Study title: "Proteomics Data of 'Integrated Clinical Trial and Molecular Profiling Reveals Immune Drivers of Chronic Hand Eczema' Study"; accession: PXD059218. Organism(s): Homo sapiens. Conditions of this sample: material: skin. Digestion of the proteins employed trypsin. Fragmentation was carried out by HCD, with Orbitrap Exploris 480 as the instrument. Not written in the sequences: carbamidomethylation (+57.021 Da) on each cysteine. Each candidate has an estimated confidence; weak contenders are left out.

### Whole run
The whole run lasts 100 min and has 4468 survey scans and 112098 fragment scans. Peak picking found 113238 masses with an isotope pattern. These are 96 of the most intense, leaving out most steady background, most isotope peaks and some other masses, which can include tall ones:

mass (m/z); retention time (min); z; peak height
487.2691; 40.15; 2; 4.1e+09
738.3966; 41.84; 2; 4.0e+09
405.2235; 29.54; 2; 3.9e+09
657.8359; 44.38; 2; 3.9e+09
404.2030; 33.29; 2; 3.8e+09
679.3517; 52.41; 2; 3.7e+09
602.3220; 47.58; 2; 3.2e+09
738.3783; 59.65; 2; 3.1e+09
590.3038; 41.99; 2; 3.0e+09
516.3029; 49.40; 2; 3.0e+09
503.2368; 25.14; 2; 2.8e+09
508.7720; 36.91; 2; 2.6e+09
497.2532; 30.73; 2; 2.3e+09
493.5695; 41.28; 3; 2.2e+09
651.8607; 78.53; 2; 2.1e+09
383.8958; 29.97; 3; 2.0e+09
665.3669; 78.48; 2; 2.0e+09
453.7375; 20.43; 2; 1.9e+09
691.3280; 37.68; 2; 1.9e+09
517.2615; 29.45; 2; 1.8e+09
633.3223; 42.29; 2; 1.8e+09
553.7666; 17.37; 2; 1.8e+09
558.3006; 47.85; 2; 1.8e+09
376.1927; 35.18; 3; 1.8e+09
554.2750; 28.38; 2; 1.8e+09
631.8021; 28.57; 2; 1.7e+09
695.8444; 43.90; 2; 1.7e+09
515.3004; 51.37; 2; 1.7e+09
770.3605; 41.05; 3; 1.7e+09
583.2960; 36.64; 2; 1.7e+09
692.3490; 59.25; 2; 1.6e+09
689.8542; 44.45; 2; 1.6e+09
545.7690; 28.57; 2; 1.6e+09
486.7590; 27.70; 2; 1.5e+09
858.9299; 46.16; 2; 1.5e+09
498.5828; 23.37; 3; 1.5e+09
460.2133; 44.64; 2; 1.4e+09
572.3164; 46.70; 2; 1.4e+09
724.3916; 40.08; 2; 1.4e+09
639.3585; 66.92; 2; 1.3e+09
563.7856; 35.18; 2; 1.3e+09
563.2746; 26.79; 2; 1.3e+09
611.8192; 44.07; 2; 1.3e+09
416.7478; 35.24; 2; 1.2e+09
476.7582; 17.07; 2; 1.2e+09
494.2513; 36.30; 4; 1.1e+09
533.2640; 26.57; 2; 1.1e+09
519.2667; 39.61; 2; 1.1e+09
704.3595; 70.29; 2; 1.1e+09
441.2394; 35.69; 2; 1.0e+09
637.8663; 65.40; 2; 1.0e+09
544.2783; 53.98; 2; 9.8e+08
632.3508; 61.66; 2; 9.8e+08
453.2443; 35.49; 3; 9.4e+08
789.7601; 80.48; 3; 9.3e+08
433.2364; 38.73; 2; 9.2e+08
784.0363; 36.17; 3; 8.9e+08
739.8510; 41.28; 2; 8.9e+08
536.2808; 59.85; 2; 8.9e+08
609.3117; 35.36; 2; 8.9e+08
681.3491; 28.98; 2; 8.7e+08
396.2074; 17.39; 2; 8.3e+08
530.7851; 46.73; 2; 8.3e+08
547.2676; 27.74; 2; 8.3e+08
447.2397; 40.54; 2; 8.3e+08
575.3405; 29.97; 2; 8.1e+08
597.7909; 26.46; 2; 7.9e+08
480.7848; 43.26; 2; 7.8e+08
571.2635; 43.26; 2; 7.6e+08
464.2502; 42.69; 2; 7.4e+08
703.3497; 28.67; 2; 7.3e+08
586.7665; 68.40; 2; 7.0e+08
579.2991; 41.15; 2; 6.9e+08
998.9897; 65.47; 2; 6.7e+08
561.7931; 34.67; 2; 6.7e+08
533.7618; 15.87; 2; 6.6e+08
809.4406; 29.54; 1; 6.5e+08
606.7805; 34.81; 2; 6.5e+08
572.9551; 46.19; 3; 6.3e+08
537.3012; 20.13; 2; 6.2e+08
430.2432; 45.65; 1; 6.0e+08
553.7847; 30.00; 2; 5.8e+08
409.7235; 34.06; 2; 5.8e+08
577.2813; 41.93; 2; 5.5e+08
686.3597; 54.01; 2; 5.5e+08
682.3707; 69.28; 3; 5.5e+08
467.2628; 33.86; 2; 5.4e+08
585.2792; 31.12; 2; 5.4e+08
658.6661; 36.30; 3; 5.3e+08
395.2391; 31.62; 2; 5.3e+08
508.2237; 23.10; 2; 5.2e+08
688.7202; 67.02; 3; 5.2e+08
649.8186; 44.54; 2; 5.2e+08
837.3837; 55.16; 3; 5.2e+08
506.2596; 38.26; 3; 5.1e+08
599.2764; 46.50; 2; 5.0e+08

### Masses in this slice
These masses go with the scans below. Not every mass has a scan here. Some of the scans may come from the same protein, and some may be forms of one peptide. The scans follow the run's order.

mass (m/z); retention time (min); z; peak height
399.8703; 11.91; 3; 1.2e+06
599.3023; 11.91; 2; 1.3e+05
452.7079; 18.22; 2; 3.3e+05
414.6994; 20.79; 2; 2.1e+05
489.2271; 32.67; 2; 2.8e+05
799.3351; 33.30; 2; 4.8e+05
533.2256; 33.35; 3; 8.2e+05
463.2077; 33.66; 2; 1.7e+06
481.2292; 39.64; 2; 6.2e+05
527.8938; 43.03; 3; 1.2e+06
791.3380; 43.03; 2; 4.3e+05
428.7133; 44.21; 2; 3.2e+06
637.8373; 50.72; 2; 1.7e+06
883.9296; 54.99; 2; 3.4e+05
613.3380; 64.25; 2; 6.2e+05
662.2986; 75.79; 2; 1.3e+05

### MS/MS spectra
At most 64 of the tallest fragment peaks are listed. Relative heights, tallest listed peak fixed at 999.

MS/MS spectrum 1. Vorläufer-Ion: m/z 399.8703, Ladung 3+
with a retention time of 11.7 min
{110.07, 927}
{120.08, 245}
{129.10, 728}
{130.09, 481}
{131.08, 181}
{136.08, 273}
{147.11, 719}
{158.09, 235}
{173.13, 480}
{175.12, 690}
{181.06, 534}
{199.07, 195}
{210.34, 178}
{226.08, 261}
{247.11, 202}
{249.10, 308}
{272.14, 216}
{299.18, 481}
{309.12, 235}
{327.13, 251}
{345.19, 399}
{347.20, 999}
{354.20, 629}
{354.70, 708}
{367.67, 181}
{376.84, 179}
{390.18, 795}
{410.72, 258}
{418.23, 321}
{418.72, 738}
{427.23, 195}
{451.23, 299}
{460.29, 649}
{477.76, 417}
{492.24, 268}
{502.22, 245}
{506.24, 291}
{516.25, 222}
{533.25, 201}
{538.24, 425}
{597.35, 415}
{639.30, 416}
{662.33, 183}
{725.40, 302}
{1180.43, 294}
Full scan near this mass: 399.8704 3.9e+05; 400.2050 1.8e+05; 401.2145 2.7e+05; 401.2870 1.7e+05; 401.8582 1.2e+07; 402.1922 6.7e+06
Best candidate: ENTQQHITAR - 99%
Protein: Cathepsin G (CTSG, P08311)
Ions assigned: 110.07 = immonium H; 158.09 = y(1)-NH3; 175.12 = y(1); 226.08 = b(2)-H2O; 299.18 = y(5)²⁺; 327.13 = b(3)-H2O; 347.20 = y(3); 354.20 = y(6)-H2O²⁺; 354.70 = y(6)-NH3²⁺; 418.23 = y(7)-H2O²⁺; 418.72 = y(7)-NH3²⁺; 427.23 = y(7)²⁺; 460.29 = y(4); 477.76 = y(8)²⁺; 725.40 = y(6)

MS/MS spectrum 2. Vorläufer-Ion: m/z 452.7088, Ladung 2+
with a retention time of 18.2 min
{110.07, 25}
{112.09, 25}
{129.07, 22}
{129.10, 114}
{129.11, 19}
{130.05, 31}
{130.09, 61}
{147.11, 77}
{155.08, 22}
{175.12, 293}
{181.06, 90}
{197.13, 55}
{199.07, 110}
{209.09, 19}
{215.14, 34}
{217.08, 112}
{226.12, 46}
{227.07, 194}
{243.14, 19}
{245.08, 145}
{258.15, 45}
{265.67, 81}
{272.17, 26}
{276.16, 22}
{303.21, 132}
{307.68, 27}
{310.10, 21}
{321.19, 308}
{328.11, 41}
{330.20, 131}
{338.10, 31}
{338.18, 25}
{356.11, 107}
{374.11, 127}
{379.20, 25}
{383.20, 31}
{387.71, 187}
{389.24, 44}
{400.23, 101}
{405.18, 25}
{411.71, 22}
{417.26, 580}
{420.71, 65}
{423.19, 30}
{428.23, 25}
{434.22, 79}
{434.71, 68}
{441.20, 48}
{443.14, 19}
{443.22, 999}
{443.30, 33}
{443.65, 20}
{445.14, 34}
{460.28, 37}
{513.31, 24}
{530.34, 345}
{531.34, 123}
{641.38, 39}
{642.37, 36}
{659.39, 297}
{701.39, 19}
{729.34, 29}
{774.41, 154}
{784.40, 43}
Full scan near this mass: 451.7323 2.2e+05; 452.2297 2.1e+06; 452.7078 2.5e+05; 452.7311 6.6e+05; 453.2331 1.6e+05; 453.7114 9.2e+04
Best candidate: no reliable match

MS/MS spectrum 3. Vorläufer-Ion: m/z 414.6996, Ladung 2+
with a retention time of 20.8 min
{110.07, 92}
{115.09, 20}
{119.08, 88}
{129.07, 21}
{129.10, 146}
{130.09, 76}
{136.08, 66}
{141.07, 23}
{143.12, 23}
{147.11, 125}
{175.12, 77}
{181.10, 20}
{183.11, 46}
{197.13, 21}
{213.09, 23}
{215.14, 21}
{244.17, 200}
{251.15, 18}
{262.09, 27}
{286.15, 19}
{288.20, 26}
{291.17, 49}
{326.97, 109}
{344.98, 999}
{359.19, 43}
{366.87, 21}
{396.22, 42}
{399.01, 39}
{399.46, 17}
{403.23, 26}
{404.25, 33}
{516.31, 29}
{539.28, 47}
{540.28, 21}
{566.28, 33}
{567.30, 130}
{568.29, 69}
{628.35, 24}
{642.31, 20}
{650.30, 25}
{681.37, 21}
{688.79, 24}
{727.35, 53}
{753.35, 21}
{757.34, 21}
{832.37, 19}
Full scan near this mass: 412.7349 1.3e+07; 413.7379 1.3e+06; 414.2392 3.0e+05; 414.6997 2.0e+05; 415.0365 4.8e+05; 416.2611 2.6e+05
Best candidate: TCYLGSK - 90%
Protein: Transmembrane protein 45A (TMEM45A, Q9NWC5)
Ions assigned: 129.10 = y(1)-H2O; 130.09 = y(1)-NH3; 136.08 = immonium Y; 147.11 = y(1); 262.09 = b(2); 291.17 = y(3); 404.25 = y(4); 727.35 = y(6)

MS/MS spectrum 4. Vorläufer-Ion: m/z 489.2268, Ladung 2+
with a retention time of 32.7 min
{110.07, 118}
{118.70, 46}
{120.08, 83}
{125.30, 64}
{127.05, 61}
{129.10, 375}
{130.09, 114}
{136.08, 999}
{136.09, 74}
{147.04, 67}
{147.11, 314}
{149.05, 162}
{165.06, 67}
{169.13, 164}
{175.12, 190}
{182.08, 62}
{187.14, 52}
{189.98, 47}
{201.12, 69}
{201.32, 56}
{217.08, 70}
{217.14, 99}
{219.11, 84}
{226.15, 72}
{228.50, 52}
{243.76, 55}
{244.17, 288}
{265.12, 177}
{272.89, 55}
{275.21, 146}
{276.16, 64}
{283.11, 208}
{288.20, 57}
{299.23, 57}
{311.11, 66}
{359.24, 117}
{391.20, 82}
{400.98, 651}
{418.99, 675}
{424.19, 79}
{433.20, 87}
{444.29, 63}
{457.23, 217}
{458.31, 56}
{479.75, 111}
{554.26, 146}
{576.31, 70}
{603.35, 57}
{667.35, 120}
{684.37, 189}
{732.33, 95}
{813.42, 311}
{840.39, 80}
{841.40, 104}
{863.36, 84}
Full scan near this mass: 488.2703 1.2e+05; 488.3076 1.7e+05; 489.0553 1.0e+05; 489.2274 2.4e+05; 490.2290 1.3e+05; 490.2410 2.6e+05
Best candidate: M[Oxidation]YLYM[Oxidation]PK - 99%
Protein: Epidermal retinol dehydrogenase 2 (SDR16C5, Q8N3Y7)
Ions assigned: 129.10 = y(1)-H2O; 130.09 = y(1)-NH3; 136.08 = immonium Y; 147.11 = y(1); 226.15 = y(2)-H2O; 244.17 = y(2); 283.11 = a(2); 311.11 = b(2); 391.20 = y(3); 424.19 = b(3); 457.23 = precursor-CH4SO²⁺; 554.26 = y(4); 603.35 = y(5)-CH4SO; 667.35 = y(5)

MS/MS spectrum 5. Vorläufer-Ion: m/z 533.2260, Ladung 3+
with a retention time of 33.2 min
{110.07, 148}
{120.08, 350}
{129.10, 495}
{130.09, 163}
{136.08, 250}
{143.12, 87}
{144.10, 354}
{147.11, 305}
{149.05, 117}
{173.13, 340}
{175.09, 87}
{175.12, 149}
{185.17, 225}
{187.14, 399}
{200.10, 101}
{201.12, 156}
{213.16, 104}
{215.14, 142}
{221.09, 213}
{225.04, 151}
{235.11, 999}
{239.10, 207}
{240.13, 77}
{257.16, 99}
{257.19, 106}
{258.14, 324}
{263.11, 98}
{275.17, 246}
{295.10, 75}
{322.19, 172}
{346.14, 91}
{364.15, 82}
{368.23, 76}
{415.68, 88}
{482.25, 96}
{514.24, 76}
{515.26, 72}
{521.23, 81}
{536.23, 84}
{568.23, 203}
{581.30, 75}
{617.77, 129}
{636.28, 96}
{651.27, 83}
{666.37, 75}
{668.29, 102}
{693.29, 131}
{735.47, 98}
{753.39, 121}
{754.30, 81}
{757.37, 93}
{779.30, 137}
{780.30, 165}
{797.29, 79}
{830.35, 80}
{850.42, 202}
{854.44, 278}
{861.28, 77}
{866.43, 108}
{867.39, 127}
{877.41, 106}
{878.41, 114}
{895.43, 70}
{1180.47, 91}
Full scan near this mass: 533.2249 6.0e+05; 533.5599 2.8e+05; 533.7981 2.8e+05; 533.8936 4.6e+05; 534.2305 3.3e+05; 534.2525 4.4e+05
Best candidate: DFTVSAM[Oxidation]HGDMDQK - 99%
Protein: Eukaryotic initiation factor 4A-I (EIF4A1, P60842)
Ions assigned: 110.07 = immonium H; 120.08 = immonium F; 129.10 = y(1)-H2O; 130.09 = y(1)-NH3; 147.11 = y(1); 235.11 = a(2); 258.14 = y(2)-NH3; 263.11 = b(2); 275.17 = y(2); 346.14 = b(3)-H2O; 364.15 = b(3); 415.68 = y(7)²⁺; 521.23 = y(4); 536.23 = y(10)-CH4SO²⁺; 568.23 = y(10)²⁺; 617.77 = y(11)²⁺; 668.29 = y(12)²⁺; 693.29 = y(6); 830.35 = y(7)

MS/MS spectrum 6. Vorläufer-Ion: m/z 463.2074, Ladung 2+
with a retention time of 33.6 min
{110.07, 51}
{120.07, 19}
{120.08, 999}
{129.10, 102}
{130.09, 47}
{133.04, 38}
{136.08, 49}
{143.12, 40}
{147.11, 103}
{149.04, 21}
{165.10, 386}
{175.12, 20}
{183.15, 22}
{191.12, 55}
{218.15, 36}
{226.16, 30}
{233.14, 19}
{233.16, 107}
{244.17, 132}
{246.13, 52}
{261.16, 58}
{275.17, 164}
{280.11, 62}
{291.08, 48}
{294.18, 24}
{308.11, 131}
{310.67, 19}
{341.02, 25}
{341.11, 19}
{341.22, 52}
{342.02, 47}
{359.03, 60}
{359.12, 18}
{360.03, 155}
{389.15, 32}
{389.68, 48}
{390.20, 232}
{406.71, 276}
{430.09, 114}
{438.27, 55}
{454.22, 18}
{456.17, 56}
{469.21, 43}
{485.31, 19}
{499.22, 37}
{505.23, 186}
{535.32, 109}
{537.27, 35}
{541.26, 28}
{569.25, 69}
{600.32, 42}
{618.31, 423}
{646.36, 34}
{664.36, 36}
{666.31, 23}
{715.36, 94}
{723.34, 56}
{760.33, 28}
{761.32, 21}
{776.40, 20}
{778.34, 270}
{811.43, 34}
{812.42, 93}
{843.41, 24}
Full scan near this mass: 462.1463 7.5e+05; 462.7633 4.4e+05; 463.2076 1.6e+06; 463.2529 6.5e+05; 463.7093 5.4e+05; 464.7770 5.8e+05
Best candidate: MAGEENFK - 99%
Protein: Solute carrier family 22 member 14 (SLC22A14, Q9Y267)
Ions assigned: 120.08 = immonium F; 129.10 = y(1)-H2O; 130.09 = y(1)-NH3; 147.11 = y(1); 294.18 = y(2); 389.15 = b(4); 537.27 = y(4); 666.31 = y(5)
Apparently also in the isolation window: IFEPPPPK (2+, m/z 462.76): 244.17 = y(2); 261.16 = b(2); 341.22 = y(3); 438.27 = y(4); 535.32 = y(5); 811.43 = y(7)

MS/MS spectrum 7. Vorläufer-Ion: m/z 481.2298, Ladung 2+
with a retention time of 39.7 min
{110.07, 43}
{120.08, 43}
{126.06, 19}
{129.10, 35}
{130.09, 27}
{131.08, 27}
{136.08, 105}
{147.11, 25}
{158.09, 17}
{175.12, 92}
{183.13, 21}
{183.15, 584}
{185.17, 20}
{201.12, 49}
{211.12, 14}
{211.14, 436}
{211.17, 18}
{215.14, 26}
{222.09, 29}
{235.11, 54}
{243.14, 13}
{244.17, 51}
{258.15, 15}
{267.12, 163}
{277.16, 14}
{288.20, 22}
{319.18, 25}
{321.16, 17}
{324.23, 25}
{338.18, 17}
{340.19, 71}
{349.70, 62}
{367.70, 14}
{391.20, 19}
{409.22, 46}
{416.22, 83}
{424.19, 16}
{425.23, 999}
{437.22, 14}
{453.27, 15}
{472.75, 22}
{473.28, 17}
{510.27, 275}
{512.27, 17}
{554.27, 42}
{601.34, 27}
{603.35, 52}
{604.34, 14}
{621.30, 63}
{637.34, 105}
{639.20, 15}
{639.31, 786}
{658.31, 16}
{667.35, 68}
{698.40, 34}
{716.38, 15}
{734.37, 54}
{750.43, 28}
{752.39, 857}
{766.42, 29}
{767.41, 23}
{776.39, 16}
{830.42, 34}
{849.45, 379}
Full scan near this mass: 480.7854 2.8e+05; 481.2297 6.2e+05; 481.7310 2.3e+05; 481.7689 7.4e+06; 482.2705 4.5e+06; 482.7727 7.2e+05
Compared with scan 4, the neutral mass is about 15.99 Da lighter. Recurring here: scan 4's y(1), y(2), y(3), y(4) and y(5).
Best candidate: MYLYM[Oxidation]PK - 90%
Protein: Epidermal retinol dehydrogenase 2 (SDR16C5, Q8N3Y7)
Ions assigned: 129.10 = y(1)-H2O; 130.09 = y(1)-NH3; 136.08 = immonium Y; 147.11 = y(1); 244.17 = y(2); 267.12 = a(2); 391.20 = y(3); 554.27 = y(4); 603.35 = y(5)-CH4SO; 667.35 = y(5); 766.42 = y(6)-CH4SO; 830.42 = y(6)

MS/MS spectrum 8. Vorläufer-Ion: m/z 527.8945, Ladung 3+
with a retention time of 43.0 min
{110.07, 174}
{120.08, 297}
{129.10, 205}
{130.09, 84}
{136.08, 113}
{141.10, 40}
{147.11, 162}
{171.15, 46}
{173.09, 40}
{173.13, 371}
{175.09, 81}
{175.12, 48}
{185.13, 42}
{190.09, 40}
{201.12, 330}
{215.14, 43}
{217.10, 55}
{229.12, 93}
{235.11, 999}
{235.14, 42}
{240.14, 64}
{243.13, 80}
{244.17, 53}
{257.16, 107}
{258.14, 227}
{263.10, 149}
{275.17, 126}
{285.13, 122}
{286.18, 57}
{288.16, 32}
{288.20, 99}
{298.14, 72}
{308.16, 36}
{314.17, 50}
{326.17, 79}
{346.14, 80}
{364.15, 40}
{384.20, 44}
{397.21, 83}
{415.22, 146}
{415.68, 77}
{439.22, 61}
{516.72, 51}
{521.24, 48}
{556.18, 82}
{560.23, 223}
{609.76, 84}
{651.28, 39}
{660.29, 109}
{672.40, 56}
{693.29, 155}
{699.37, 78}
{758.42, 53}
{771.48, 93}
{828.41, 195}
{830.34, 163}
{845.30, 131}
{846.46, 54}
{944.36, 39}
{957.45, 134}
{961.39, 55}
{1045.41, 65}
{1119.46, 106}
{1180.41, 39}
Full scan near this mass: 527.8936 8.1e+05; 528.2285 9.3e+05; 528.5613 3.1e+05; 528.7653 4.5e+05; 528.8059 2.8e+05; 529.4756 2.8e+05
Relative to scan 5, this peptide measures about 15.99 Da lighter. The peaks in common include scan 5's b(2), b(3), y(1), y(2), y(4), y(6), y(7) and y(7)²⁺. Moved by the same mass, divided by the ion's charge: scan 5's y(10)²⁺ to 560.23, y(11)²⁺ to 609.76, y(12)²⁺ to 660.29.
Best candidate: DFTVSAMHGDMDQK - 99%
Protein: Eukaryotic initiation factor 4A-I (EIF4A1, P60842)
Ions assigned: 110.07 = immonium H; 120.08 = immonium F; 129.10 = y(1)-H2O; 130.09 = y(1)-NH3; 147.11 = y(1); 173.13 = int. TV-CO; 201.12 = int. TV; 235.11 = a(2); 257.16 = y(2)-H2O; 258.14 = y(2)-NH3; 263.10 = b(2); 275.17 = y(2); 346.14 = b(3)-H2O; 364.15 = b(3); 415.68 = y(7)²⁺; 516.72 = y(9)²⁺; 521.24 = y(4); 560.23 = y(10)²⁺; 609.76 = y(11)²⁺; 651.28 = y(12)-H2O²⁺; 660.29 = y(12)²⁺; 693.29 = y(6); 830.34 = y(7); 944.36 = y(8)-NH3; 961.39 = y(8); 1119.46 = y(10)

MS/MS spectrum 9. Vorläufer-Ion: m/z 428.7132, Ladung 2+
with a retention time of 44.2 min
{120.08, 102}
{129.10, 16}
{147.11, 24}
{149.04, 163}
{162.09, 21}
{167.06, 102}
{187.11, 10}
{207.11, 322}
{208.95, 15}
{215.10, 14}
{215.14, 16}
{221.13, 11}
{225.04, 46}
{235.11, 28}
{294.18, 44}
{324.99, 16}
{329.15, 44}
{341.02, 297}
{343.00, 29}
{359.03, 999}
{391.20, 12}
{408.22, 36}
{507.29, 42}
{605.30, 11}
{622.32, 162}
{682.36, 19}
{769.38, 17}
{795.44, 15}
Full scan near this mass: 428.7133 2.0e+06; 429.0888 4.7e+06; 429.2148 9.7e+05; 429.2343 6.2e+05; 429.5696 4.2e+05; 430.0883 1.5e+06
Best candidate: SFDVNFK - 99%
Protein: Epidermal retinol dehydrogenase 2 (SDR16C5, Q8N3Y7)
Ions assigned: 120.08 = immonium F; 129.10 = y(1)-H2O; 147.11 = y(1); 207.11 = a(2); 235.11 = b(2); 294.18 = y(2); 329.15 = int. DVN; 391.20 = y(3)-NH3; 408.22 = y(3); 507.29 = y(4); 605.30 = y(5)-NH3; 622.32 = y(5); 769.38 = y(6)

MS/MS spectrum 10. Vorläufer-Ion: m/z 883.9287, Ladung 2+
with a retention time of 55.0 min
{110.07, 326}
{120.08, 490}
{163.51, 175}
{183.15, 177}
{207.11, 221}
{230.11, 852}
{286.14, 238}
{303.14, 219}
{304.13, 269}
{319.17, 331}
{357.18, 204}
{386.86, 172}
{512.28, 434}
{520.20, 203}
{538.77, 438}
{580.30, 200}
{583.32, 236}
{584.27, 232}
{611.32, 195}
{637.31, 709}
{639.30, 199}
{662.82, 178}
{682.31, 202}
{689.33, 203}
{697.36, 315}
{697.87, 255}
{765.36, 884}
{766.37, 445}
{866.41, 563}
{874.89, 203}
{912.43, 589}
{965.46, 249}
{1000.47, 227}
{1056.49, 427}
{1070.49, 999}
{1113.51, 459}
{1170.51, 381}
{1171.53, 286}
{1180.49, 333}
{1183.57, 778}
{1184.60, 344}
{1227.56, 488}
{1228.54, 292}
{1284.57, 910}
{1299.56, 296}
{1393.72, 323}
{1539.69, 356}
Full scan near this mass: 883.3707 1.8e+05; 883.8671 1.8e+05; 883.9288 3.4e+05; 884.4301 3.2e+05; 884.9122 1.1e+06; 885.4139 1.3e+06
Best candidate: GDSGGPLLCNNVAHGIVS - 90%
Protein: Cathepsin G (CTSG, P08311)
Ions assigned: 110.07 = immonium H; 512.28 = y(5); 583.32 = y(6); 584.27 = b(7); 697.36 = b(8); 1070.49 = y(10); 1183.57 = y(11); 1393.72 = y(13)

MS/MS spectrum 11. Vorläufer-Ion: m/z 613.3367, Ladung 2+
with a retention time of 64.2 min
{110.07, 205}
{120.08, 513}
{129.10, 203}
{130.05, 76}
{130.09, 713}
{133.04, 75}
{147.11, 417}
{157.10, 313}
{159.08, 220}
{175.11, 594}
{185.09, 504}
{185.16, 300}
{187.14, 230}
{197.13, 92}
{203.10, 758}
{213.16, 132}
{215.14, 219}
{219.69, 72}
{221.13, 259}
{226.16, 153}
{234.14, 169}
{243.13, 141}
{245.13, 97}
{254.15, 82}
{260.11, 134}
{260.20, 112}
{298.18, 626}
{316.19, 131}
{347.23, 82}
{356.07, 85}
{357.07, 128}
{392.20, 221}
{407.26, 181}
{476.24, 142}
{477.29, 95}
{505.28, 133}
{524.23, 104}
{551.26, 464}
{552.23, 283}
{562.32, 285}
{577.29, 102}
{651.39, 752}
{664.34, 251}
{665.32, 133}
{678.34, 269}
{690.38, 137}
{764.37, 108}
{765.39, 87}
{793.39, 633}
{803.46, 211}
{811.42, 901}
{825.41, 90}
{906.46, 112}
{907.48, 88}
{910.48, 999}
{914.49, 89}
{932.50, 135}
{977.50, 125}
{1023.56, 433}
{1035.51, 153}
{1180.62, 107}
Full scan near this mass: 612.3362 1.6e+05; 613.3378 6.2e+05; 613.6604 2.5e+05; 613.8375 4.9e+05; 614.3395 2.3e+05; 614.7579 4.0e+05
Best candidate: TTIVCPFFIK - 99%
Protein: Epidermal retinol dehydrogenase 2 (SDR16C5, Q8N3Y7)
Ions assigned: 120.08 = immonium F; 129.10 = y(1)-H2O; 130.09 = y(1)-NH3; 133.04 = immonium C(cam); 147.11 = y(1); 175.11 = a(2); 185.09 = b(2)-H2O; 185.16 = int. IV-CO; 187.14 = int. TI-CO; 197.13 = int. TI-H2O; 203.10 = b(2); 213.16 = int. IV; 215.14 = int. TI; 245.13 = int. PF; 260.11 = int. VC; 260.20 = y(2); 298.18 = b(3)-H2O; 316.19 = b(3); 392.20 = int. PFF; 407.26 = y(3); 505.28 = int. PFFI; 651.39 = y(5); 811.42 = y(6); 910.48 = y(7); 1023.56 = y(8)

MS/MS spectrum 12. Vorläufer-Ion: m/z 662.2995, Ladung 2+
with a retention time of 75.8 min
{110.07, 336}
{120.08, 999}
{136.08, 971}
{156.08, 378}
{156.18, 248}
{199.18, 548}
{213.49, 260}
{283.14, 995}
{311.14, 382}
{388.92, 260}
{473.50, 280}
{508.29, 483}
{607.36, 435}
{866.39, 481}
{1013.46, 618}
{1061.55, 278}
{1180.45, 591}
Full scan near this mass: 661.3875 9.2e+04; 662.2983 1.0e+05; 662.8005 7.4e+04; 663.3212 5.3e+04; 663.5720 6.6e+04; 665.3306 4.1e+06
Best candidate: [Gln->pyro-Glu]-QQAPGGDPDNSVR - 60%
Protein: Membrane-associated transporter protein (SLC45A2, Q9UMX9), if the peptide is right
Ions assigned: 283.14 = a(3); 311.14 = b(3); 1013.46 = y(10)

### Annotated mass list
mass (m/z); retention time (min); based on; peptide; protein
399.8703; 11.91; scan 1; ENTQQHITAR; CTSG
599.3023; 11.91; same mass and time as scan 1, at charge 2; ENTQQHITAR; CTSG
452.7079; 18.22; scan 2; not assigned; -
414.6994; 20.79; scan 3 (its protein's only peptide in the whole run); TCYLGSK; TMEM45A (rests on one peptide)
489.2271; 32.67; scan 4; M[Oxidation]YLYM[Oxidation]PK; SDR16C5
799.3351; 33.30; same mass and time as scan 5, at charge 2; DFTVSAM[Oxidation]HGDMDQK; EIF4A1
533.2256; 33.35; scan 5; DFTVSAM[Oxidation]HGDMDQK; EIF4A1
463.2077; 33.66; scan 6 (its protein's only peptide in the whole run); MAGEENFK; SLC22A14 (rests on one peptide)
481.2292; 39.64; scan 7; MYLYM[Oxidation]PK; SDR16C5
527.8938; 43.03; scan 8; DFTVSAMHGDMDQK; EIF4A1
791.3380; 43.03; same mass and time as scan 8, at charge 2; DFTVSAMHGDMDQK; EIF4A1
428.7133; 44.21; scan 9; SFDVNFK; SDR16C5
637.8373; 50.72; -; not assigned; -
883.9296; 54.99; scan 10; GDSGGPLLCNNVAHGIVS; CTSG
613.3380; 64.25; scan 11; TTIVCPFFIK; SDR16C5
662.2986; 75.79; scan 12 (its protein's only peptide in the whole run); [Gln->pyro-Glu]-QQAPGGDPDNSVR (uncertain); SLC45A2, if the peptide is right (rests on one peptide)

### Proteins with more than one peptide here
- Scans 1 and 10: 2 peptides of Cathepsin G (CTSG, P08311). These scans cover residues 83-92 and 199-216 of its 255 residues.
- Scans 4, 7, 9 and 11: 3 peptides of Epidermal retinol dehydrogenase 2 (SDR16C5, Q8N3Y7). These scans cover residues 145-151, 218-227 and 263-269 of its 309 residues.